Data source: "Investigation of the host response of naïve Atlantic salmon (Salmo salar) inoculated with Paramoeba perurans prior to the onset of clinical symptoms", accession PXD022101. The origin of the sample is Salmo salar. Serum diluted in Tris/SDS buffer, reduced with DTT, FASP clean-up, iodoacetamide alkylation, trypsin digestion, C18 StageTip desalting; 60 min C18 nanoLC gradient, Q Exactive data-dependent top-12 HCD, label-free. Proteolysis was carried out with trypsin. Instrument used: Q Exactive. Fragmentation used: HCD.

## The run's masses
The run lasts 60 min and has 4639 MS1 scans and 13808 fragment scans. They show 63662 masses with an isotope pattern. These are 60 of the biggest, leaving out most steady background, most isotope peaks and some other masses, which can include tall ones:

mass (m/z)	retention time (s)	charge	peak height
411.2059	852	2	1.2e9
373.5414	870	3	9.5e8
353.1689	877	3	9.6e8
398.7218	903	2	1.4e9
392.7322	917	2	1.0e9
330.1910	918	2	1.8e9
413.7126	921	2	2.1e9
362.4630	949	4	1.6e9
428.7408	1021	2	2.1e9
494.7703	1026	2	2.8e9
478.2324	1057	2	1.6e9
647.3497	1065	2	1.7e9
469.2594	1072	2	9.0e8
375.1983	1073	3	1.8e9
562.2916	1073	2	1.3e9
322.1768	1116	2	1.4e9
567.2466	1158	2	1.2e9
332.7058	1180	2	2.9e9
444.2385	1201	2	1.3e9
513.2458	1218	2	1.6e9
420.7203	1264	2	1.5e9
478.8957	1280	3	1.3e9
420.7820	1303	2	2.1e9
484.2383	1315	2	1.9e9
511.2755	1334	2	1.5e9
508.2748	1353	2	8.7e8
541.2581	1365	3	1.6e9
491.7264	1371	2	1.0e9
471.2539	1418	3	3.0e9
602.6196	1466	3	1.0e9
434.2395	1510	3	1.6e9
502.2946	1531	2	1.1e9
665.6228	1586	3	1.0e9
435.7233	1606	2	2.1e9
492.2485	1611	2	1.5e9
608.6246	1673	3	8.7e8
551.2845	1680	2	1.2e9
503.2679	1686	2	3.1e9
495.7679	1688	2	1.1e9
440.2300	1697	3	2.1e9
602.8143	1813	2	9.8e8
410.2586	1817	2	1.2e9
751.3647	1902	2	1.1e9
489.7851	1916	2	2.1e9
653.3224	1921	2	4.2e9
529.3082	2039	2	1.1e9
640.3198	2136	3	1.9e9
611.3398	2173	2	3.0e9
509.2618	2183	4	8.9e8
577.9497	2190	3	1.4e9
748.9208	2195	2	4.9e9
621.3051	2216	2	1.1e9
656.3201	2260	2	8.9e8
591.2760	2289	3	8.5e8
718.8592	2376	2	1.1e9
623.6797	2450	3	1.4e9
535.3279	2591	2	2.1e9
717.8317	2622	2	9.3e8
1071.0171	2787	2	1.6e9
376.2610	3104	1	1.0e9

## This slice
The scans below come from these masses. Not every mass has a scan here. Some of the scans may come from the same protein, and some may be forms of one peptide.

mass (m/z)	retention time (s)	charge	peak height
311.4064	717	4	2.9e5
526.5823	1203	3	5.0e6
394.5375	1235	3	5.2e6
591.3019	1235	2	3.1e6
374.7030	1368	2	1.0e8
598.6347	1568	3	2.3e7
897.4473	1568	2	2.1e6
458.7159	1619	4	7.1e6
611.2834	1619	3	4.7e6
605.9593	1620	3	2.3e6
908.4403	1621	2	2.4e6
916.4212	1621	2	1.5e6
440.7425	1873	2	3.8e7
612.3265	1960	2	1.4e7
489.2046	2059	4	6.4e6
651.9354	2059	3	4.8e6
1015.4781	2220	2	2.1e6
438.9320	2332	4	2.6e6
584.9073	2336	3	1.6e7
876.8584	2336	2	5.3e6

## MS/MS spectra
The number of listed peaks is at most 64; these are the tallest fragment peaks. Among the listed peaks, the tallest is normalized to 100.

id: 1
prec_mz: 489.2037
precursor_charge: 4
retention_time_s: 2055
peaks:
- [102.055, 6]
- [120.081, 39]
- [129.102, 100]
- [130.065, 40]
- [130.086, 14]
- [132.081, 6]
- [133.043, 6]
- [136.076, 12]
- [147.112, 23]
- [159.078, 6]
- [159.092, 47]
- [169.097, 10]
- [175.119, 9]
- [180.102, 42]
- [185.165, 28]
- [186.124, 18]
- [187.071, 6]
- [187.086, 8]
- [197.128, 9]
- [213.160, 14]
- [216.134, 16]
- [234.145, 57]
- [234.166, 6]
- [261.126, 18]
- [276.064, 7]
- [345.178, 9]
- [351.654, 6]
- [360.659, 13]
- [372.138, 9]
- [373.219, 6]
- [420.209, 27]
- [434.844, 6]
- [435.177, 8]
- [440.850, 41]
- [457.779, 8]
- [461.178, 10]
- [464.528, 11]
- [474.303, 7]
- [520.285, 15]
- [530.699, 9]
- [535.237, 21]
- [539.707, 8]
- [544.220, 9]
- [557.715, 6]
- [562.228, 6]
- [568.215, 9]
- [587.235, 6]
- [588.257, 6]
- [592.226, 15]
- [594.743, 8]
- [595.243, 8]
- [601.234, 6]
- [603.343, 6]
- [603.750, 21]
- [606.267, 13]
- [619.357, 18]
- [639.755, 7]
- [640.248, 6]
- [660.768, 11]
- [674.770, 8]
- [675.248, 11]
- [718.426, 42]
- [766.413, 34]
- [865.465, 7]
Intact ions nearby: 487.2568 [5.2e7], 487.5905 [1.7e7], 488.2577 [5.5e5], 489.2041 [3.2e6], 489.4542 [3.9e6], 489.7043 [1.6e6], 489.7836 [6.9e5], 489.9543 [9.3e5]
Fragment matches: -
Call: unknown

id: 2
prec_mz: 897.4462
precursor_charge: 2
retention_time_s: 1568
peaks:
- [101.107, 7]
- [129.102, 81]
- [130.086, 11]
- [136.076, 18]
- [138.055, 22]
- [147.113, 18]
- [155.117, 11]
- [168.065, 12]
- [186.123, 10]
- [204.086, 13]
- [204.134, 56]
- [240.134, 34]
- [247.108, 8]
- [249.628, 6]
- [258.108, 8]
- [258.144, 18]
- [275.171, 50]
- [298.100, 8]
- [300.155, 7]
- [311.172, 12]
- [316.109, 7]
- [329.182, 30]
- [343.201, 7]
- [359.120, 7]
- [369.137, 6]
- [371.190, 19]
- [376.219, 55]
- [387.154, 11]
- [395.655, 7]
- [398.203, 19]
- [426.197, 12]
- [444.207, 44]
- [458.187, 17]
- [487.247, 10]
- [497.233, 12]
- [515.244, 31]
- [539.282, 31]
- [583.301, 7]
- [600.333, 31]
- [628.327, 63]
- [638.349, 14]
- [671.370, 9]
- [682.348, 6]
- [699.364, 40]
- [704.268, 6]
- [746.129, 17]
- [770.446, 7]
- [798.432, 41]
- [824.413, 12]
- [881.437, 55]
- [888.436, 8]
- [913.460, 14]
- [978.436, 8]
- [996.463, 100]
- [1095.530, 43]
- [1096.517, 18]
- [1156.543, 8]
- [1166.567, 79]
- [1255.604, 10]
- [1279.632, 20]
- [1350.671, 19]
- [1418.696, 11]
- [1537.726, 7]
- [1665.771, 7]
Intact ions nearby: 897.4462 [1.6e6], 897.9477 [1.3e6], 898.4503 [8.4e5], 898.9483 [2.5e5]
Fragment matches:
101.11  a1
129.10  y1-H2O
130.09  y1-NH3
136.08  Imm-Y
147.11  y1
186.12  y2-H2O
204.13  y2
240.13  b2-H2O
258.11  int. ADA
258.14  b2
275.17  y3
300.16  int. DAI
311.17  b3-H2O
329.18  b3
359.12  int. DGGE
371.19  int. ADAI
376.22  y4
426.20  b4-H2O
444.21  b4
487.25  a5
497.23  b5-H2O
515.24  b5
539.28  y5
600.33  a6
628.33  b6
638.35  y6
671.37  a7
699.36  b7
798.43  b8
824.41  y8
881.44  y9
888.44  prec-H2O++
913.46  b9
996.46  y10
1095.53  y11
1156.54  b12
1166.57  y12
1255.60  b13
1350.67  y14
Call: KEADAIAVDGGEVYTAGK
ID confidence: 0.99
Competing matches: none
Source protein: Serotransferrin-1 (tf1, P80426) (or a close relative)

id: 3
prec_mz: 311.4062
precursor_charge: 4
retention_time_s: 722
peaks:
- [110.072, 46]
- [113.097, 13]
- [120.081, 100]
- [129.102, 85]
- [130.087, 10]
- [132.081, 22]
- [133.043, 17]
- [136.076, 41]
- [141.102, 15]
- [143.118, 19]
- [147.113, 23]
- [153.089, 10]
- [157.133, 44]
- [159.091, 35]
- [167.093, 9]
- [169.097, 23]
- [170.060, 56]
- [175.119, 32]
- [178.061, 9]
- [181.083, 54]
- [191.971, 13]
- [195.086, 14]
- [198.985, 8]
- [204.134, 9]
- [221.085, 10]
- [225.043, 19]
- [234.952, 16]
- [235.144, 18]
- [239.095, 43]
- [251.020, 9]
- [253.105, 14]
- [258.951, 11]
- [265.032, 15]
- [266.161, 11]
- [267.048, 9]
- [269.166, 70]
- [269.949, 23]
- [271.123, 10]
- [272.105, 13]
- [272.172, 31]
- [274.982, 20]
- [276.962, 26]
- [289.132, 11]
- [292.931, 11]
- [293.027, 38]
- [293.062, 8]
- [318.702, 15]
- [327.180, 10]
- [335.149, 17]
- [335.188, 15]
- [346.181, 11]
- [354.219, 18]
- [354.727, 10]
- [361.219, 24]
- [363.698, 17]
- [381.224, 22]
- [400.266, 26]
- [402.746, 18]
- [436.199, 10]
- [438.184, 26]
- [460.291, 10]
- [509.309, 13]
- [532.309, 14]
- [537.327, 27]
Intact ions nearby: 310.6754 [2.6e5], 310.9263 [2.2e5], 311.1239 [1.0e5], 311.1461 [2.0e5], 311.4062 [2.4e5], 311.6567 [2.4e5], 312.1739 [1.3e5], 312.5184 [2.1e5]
Fragment matches:
110.07  Imm-H
129.10  y1-H2O
130.09  y1-NH3
133.04  Imm-C(cam)
147.11  y1
159.09  Imm-W
204.13  y2
335.19  y6++
363.70  y7++
532.31  y5
Call: WC[+57.0215]AVGHAEKGK
ID confidence: 0.90
Competing matches: none
Source protein: Serotransferrin-1 (tf1, P80426) (or a close relative)

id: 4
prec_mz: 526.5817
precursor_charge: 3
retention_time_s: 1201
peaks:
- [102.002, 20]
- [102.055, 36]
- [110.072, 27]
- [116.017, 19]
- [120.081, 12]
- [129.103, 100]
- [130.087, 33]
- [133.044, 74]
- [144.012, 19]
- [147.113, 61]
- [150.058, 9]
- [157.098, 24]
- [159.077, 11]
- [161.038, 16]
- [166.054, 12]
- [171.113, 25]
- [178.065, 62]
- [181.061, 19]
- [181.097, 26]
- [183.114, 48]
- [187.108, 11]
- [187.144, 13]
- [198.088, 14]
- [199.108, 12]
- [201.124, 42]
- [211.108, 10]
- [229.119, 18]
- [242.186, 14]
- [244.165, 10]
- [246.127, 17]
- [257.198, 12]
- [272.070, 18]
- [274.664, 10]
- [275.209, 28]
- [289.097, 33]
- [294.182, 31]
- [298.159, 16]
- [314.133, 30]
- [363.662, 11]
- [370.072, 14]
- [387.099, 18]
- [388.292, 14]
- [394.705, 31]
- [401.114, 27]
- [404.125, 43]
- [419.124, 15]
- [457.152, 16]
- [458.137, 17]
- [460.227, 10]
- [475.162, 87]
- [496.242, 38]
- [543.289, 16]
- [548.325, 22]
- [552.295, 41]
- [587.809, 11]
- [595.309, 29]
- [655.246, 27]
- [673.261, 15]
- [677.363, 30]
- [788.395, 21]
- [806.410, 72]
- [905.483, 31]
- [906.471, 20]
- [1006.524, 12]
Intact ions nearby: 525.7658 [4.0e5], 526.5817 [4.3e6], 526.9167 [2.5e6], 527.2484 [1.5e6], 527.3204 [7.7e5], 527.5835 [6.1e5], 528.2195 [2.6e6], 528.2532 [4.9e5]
Fragment matches:
102.06  Imm-E
129.10  y1-H2O
130.09  y1-NH3
133.04  a1
147.11  y1
171.11  int. PT-CO
181.10  int. PT-H2O
183.11  int. TV-H2O
199.11  int. PT
201.12  int. TV
211.11  int. VE-H2O
229.12  int. VE
242.19  int. IK
257.20  y2-H2O
272.07  b2-NH3
274.66  y4++
275.21  y2
289.10  b2
387.10  b3-NH3
388.29  y3
394.71  y6-H2O++
401.11  int. EEC[+57.0215]-H2O
404.13  b3
419.12  int. EEC[+57.0215]
457.15  b4-H2O
458.14  b4-NH3
475.16  b4
543.29  y9-H2O++
548.33  y4
552.30  y9++
587.81  y10++
655.25  b6-H2O
673.26  b6
677.36  y5
788.40  y6-H2O
806.41  y6
905.48  y7
1006.52  y8
Call: C[+57.0215]QDAPTVEEC[+57.0215]IKK
ID confidence: 0.99
Competing matches: none
Source protein: Serotransferrin-1 (tf1, P80426) (or a close relative)

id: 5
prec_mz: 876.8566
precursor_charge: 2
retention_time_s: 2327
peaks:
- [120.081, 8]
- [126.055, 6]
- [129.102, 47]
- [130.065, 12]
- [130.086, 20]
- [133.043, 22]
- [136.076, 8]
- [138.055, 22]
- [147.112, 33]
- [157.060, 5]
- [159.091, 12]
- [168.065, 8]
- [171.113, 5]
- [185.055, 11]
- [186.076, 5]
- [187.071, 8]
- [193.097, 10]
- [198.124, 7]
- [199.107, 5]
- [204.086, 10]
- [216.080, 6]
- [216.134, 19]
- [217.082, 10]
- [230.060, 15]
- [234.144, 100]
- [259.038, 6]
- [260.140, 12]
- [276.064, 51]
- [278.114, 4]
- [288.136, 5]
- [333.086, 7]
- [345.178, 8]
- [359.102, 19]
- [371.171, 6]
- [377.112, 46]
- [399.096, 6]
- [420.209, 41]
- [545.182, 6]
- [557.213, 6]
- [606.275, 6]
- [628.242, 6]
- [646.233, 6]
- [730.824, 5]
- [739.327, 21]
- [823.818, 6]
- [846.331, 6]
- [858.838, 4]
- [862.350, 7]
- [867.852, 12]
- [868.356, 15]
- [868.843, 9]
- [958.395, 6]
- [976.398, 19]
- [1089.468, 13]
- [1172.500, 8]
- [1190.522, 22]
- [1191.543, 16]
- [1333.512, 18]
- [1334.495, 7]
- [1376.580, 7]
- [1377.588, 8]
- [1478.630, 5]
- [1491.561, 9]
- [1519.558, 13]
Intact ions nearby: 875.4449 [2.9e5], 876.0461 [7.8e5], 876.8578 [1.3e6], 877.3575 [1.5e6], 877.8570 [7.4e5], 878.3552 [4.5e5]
Fragment matches:
120.08  Imm-F
129.10  y1-H2O
130.09  y1-NH3
133.04  a1
147.11  y1
159.09  Imm-W
187.07  int. GE
216.13  y2-H2O
217.08  int. DT
234.14  y2
260.14  int. TW-CO
276.06  b2
288.14  int. TW
345.18  y3-H2O
359.10  b3-H2O
377.11  b3
420.21  y4
545.18  b4-H2O
557.21  y5
628.24  y6
646.23  b5-H2O
730.82  y13-NH3++
739.33  y13++
862.35  y8
867.85  prec-H2O++
868.36  prec-NH3++
958.40  y9-H2O
976.40  y9
1089.47  y10
1172.50  y11-H2O
1190.52  y11
1333.51  b11
1519.56  b13
Call: C[+57.0215]DTWTINSFADGESK with a sodium ion in place of a proton (+21.982 Da); the site is not settled
ID confidence: 0.90
Competing matches: none
Source protein: Serotransferrin-1 (tf1, P80426) (or a close relative)

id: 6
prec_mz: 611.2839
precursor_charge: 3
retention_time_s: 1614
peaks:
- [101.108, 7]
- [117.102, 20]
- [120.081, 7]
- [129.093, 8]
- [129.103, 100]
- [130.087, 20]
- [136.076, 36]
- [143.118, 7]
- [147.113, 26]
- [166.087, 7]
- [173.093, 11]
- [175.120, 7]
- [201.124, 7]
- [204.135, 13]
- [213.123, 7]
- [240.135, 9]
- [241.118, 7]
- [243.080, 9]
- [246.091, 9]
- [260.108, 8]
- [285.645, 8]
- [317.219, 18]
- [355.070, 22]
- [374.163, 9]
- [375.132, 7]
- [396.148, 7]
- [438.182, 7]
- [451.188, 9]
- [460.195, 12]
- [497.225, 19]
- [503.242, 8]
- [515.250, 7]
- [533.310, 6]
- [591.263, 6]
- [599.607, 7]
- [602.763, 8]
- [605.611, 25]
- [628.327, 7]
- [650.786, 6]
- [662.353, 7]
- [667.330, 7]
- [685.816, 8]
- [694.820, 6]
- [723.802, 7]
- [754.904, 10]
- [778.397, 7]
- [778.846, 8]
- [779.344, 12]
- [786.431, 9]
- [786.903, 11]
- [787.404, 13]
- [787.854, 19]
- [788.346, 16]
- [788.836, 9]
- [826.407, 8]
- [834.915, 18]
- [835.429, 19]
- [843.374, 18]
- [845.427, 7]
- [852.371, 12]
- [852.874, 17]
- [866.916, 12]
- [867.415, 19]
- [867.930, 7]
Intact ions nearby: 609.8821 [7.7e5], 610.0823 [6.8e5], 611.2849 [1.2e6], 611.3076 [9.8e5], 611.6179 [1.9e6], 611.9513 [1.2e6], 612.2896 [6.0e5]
Against scan 2, the neutral mass is about 37.95 Da heavier. Shared peaks include scan 2's b5, b6, y1 and y2.
Fragment matches:
101.11  a1
129.10  y1-H2O
130.09  y1-NH3
136.08  Imm-Y
147.11  y1
204.14  y2
240.14  b2-H2O
241.12  b2-NH3
451.19  y9-H2O++
460.20  y9++
515.25  b5
602.76  y12++
605.61  prec-NH3+++
628.33  b6
650.79  y13-NH3++
685.82  y14-H2O++
694.82  y14++
778.85  y16-H2O++
779.34  b15++
787.85  y16++
843.37  b17++
852.37  y17++
852.87  y17++ iso1
Call: KEADAIAVDGGEVYTAGK with a calcium ion in place of two protons (+37.947 Da) (unlocalised)
ID confidence: 0.90
Competing matches: none
Source protein: Serotransferrin-1 (tf1, P80426) (or a close relative)

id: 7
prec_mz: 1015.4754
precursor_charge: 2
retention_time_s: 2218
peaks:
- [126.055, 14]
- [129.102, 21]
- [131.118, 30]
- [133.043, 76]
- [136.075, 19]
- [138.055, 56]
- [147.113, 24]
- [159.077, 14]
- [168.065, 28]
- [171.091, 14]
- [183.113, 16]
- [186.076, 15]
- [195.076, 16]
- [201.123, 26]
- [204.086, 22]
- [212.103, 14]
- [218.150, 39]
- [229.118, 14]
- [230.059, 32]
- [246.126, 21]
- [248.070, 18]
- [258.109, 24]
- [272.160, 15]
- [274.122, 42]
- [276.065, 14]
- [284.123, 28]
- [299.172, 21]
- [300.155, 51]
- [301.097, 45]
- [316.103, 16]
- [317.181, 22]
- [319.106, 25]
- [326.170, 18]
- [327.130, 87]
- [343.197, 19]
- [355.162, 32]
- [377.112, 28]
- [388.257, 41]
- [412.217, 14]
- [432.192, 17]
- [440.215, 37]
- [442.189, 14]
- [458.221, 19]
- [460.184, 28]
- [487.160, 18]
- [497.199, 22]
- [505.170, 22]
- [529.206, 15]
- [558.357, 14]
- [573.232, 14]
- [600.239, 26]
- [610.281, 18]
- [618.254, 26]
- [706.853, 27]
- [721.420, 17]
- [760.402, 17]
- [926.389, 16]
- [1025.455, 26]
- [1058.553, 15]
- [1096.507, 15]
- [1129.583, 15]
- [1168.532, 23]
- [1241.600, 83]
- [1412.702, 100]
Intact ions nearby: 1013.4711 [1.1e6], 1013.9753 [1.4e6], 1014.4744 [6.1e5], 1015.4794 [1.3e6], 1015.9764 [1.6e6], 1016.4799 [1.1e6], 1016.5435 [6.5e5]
Fragment matches:
129.10  y1-H2O
133.04  Imm-C(cam)
136.08  Imm-Y
147.11  y1
159.08  a2
201.12  y2-NH3
218.15  y2
258.11  int. GEA
272.16  a3
284.12  int. PGE
300.16  b3
301.10  int. C[+57.0215]SA-H2O
319.11  int. C[+57.0215]SA
355.16  int. APGE
388.26  y4
432.19  a4
442.19  int. PGEAS
460.18  b4
529.21  b5-H2O
558.36  y6
600.24  b6-H2O
618.25  b6
706.85  y14++
721.42  y7
1058.55  y10
1129.58  y11
1241.60  y12-NH3
1412.70  y14
Call: ADLC[+57.0215]SAPGEASSYYAVAVAK
ID confidence: 0.99
Competing matches: none
Source protein: Serotransferrin-1 (tf1, P80426) (or a close relative)

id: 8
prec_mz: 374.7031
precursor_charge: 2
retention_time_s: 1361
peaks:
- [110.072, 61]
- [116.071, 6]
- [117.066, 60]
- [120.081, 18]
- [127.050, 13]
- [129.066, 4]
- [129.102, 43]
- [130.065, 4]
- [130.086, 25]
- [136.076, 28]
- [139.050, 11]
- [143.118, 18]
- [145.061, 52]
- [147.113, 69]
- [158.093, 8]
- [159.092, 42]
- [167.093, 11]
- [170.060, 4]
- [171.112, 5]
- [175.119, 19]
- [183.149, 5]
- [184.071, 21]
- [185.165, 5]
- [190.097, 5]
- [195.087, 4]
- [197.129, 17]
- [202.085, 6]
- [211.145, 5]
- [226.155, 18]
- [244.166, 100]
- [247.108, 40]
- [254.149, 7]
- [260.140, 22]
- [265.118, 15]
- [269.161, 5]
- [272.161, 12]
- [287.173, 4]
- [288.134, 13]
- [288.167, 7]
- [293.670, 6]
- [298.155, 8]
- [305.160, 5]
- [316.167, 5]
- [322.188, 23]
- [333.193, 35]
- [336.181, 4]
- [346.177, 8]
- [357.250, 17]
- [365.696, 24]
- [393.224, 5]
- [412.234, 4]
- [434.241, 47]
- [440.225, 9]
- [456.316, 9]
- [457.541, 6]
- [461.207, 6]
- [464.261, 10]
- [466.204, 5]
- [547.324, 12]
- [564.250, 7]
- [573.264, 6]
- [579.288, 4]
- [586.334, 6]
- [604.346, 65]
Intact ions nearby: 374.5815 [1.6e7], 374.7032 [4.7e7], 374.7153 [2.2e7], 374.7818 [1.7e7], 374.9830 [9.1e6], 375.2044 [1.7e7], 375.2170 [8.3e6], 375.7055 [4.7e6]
Fragment matches:
117.07  a2
127.05  b2-H2O
129.10  y1-H2O
130.09  y1-NH3
143.12  int. GL-CO
145.06  b2
147.11  y1
159.09  Imm-W
171.11  int. GL
184.07  b3-H2O
202.09  b3
254.15  int. GLT-H2O
260.14  int. TW-CO
272.16  int. GLT
288.13  int. TW
293.67  y5-H2O++
316.17  y2-NH3
333.19  y2
365.70  prec-H2O++
434.24  y3
547.32  y4
586.33  y5-H2O
604.35  y5
Call: GSGLTWK
ID confidence: 0.80
Competing matches: none
Source protein: Serotransferrin-1 (tf1, P80426) (or a close relative), if the peptide is right

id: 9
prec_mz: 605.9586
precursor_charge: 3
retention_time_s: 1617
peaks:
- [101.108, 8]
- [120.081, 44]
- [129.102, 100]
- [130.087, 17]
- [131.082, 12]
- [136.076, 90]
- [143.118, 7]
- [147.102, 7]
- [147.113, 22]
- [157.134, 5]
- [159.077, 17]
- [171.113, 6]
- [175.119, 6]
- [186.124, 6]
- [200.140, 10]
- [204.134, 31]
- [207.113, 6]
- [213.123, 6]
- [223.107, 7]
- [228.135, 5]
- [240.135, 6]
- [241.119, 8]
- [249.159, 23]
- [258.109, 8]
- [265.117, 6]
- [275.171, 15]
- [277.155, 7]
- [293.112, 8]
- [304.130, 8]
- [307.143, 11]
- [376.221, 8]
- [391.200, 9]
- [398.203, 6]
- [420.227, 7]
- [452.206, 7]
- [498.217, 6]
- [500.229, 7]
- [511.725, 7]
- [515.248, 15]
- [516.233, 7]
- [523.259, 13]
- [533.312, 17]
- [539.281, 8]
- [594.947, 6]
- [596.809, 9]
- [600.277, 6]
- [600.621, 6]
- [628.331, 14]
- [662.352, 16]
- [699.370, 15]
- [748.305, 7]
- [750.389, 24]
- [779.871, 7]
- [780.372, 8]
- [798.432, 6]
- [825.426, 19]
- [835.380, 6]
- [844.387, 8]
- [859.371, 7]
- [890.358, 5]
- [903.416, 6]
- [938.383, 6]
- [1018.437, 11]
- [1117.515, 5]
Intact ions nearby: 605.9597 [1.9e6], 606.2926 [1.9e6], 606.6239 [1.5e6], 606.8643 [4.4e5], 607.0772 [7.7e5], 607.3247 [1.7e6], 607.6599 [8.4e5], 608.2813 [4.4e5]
Relative to scan 2, the neutral mass is about 21.98 Da heavier. Recurring here: that scan's b6, b7, b8, y1, y2, y3, y4 and y5. Shifted by that mass: scan 2's y9 to 903.42, y10 to 1018.44, y11 to 1117.52.
Fragment matches:
101.11  a1
129.10  y1-H2O
130.09  y1-NH3
136.08  Imm-Y
143.12  int. AV-CO
147.11  y1
171.11  int. AV
186.12  y2-H2O
204.13  y2
240.14  b2-H2O
241.12  b2-NH3
258.11  int. ADA
265.12  int. YT
275.17  y3
376.22  y4
391.20  b8-NH3++
452.21  y9++
498.22  b5-NH3
515.25  b5
539.28  y5
600.28  prec-NH3+++
628.33  b6
699.37  b7
779.87  y16++
780.37  y16++ iso1
798.43  b8
835.38  b17++
844.39  y17++
903.42  y9
1018.44  y10
1117.52  y11
Call: KEADAIAVDGGEVYTAGK, carrying a sodium ion in place of a proton (+21.982 Da) at an undetermined site
ID confidence: 0.90
Competing matches: none
Source protein: Serotransferrin-1 (tf1, P80426) (or a close relative)

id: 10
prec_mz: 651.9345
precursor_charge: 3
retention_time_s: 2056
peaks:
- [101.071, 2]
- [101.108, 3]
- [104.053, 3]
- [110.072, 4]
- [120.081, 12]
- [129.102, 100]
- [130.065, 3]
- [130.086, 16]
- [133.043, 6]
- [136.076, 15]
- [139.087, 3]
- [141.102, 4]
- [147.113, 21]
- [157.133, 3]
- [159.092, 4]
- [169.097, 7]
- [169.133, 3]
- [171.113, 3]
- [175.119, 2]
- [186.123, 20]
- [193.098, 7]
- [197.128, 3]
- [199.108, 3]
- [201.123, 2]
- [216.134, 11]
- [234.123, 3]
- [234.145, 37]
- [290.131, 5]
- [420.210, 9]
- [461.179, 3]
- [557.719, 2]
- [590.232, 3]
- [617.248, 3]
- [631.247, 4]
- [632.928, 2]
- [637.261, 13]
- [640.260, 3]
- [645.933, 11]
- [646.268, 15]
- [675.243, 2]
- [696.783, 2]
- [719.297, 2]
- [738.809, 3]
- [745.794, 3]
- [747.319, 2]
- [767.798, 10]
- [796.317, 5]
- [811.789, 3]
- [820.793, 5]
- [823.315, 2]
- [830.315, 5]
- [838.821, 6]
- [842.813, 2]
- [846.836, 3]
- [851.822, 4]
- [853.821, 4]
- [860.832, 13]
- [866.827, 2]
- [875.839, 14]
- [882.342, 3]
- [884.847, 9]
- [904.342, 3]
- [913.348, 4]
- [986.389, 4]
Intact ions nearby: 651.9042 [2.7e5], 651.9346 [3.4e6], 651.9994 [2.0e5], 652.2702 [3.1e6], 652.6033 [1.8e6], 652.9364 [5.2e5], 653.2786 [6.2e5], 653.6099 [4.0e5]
Fragment matches:
101.11  Imm-K
120.08  Imm-F
129.10  y1-H2O
130.09  y1-NH3
133.04  Imm-C(cam)
147.11  y1
159.09  Imm-W
169.10  b2-NH3
186.12  b2
216.13  y2-H2O
234.15  y2
420.21  y4
461.18  b4
590.23  y15+++
632.93  y16+++
645.93  prec-H2O+++
646.27  prec-NH3+++
696.78  y12++
738.81  y13-NH3++
747.32  y13++
767.80  b13++
796.32  b14++
851.82  b15-H2O++
860.83  b15++
875.84  y15-H2O++
884.85  y15++
904.34  b16++
Call: GKC[+57.0215]DTWTINSFADGESK + a calcium ion in place of two protons (+37.947 Da) (site open)
ID confidence: 0.25
Competing matches: none
Source protein: Serotransferrin-1 (tf1, P80426) (or a close relative), if the peptide is right

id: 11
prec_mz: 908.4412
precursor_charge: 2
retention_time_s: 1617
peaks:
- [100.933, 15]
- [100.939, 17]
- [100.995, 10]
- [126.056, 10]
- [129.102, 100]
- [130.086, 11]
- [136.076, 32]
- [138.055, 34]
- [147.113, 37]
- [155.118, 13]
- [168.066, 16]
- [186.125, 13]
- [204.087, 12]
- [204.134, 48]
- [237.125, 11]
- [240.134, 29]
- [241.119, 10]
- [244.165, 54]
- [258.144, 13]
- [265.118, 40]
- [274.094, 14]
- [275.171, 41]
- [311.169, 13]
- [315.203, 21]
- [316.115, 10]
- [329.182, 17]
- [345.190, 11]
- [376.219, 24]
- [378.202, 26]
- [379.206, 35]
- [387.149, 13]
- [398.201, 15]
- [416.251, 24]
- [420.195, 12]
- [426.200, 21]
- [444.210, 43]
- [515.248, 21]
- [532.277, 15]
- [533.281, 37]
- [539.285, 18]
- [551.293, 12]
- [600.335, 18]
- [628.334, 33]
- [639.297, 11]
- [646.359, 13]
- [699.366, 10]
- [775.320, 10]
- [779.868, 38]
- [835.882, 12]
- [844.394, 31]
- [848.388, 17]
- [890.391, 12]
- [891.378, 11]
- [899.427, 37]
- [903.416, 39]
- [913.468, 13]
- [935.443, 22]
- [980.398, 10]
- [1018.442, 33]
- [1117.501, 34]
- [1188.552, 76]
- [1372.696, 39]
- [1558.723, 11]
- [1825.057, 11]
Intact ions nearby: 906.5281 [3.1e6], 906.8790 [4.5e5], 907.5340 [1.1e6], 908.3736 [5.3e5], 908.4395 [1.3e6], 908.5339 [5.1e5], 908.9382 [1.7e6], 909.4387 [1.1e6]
The same neutral mass as scan 9, at another charge and at about the same time. Recurring here: that scan's y3, y4, y5, y9, y10, y11, y16++ and y17++.
Fragment matches:
129.10  y1-H2O
130.09  y1-NH3
136.08  Imm-Y
147.11  y1
186.13  y2-H2O
204.13  y2
237.13  int. YT-CO
240.13  b2-H2O
241.12  b2-NH3
258.14  b2
265.12  int. YT
275.17  y3
311.17  b3-H2O
316.12  int. EAD
329.18  b3
376.22  y4
387.15  int. EADA
426.20  b4-H2O
444.21  b4
515.25  b5
539.29  y5
600.34  a6
628.33  b6
639.30  b13++
699.37  b7
779.87  y16++
835.88  y17-NH3++
844.39  y17++
899.43  prec-H2O++
903.42  y9
913.47  b9
1018.44  y10
1117.50  y11
1188.55  y12
1372.70  y14
1558.72  y16
Call: KEADAIAVDGGEVYTAGK with a sodium ion in place of a proton (+21.982 Da); the site is not settled
ID confidence: 0.90
Competing matches: none
Source protein: Serotransferrin-1 (tf1, P80426) (or a close relative)

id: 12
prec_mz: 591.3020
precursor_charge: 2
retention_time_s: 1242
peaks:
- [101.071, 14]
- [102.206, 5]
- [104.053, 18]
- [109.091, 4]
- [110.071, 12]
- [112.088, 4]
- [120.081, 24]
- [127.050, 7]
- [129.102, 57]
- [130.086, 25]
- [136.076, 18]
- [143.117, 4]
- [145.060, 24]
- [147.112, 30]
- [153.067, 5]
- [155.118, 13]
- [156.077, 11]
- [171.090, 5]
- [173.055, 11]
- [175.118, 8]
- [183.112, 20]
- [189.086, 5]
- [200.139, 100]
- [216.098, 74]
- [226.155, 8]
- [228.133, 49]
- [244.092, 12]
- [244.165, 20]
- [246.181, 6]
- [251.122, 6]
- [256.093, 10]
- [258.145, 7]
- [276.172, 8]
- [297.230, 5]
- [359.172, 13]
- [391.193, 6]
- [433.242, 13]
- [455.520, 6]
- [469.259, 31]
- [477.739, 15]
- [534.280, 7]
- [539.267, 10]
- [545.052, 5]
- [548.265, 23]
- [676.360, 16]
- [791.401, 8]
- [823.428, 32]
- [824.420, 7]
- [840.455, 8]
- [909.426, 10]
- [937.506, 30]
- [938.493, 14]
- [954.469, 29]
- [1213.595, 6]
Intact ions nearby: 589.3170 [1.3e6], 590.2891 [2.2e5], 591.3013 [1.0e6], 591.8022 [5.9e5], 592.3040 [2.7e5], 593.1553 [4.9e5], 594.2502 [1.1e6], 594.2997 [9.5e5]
Fragment matches:
101.07  Imm-Q
104.05  Imm-M
120.08  Imm-F
129.10  y1-H2O
130.09  y1-NH3
147.11  y1
200.14  a2
228.13  b2
258.15  y2-NH3
276.17  int. FK
359.17  b3
433.24  y4
477.74  y8++
534.28  y9++
548.27  y5
676.36  y6
823.43  y7
954.47  y8
Call: NLMFKDSAQK
ID confidence: 0.99
Competing matches: none
Source protein: Serotransferrin-1 (tf1, P80426) (or a close relative)

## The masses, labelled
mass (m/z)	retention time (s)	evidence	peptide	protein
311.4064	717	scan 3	WC[+57.0215]AVGHAEKGK	tf1 (or a close relative)
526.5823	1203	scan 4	C[+57.0215]QDAPTVEEC[+57.0215]IKK	tf1 (or a close relative)
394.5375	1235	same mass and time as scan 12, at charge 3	NLMFKDSAQK	tf1 (or a close relative)
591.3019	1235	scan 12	NLMFKDSAQK	tf1 (or a close relative)
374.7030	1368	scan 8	GSGLTWK (uncertain)	tf1 (or a close relative), if the peptide is right
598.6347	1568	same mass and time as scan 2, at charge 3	KEADAIAVDGGEVYTAGK	tf1 (or a close relative)
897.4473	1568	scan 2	KEADAIAVDGGEVYTAGK	tf1 (or a close relative)
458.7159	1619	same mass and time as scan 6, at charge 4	KEADAIAVDGGEVYTAGK, carrying a calcium ion in place of two protons (+37.947 Da) at an undetermined site	tf1 (or a close relative)
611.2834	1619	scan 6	KEADAIAVDGGEVYTAGK + a calcium ion in place of two protons (+37.947 Da) (site open)	tf1 (or a close relative)
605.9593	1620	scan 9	KEADAIAVDGGEVYTAGK with a sodium ion in place of a proton (+21.982 Da) (unlocalised)	tf1 (or a close relative)
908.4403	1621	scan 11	KEADAIAVDGGEVYTAGK with a sodium ion in place of a proton (+21.982 Da); the site is not settled	tf1 (or a close relative)
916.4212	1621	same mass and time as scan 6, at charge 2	KEADAIAVDGGEVYTAGK, carrying a calcium ion in place of two protons (+37.947 Da) at an undetermined site	tf1 (or a close relative)
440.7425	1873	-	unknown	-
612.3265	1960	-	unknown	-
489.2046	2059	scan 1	unknown	-
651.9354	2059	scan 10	GKC[+57.0215]DTWTINSFADGESK plus a calcium ion in place of two protons (+37.947 Da), site not determined (only a guess)	tf1 (or a close relative), if the peptide is right
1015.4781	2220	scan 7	ADLC[+57.0215]SAPGEASSYYAVAVAK	tf1 (or a close relative)
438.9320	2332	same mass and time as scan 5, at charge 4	C[+57.0215]DTWTINSFADGESK, carrying a sodium ion in place of a proton (+21.982 Da) at an undetermined site	tf1 (or a close relative)
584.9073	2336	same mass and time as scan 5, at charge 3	C[+57.0215]DTWTINSFADGESK, carrying a sodium ion in place of a proton (+21.982 Da) at an undetermined site	tf1 (or a close relative)
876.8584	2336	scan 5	C[+57.0215]DTWTINSFADGESK, carrying a sodium ion in place of a proton (+21.982 Da) at an undetermined site	tf1 (or a close relative)

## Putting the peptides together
- Scans 2, 3, 4, 5, 6, 7, 9, 11 and 12: 6 peptides of Serotransferrin-1 (tf1, P80426). These scans cover residues 293-302, 342-367, 370-382, 386-403 and 416-435 of its 690 residues. Each could also come from a close relative. Scans 8 and 10 may belong here too.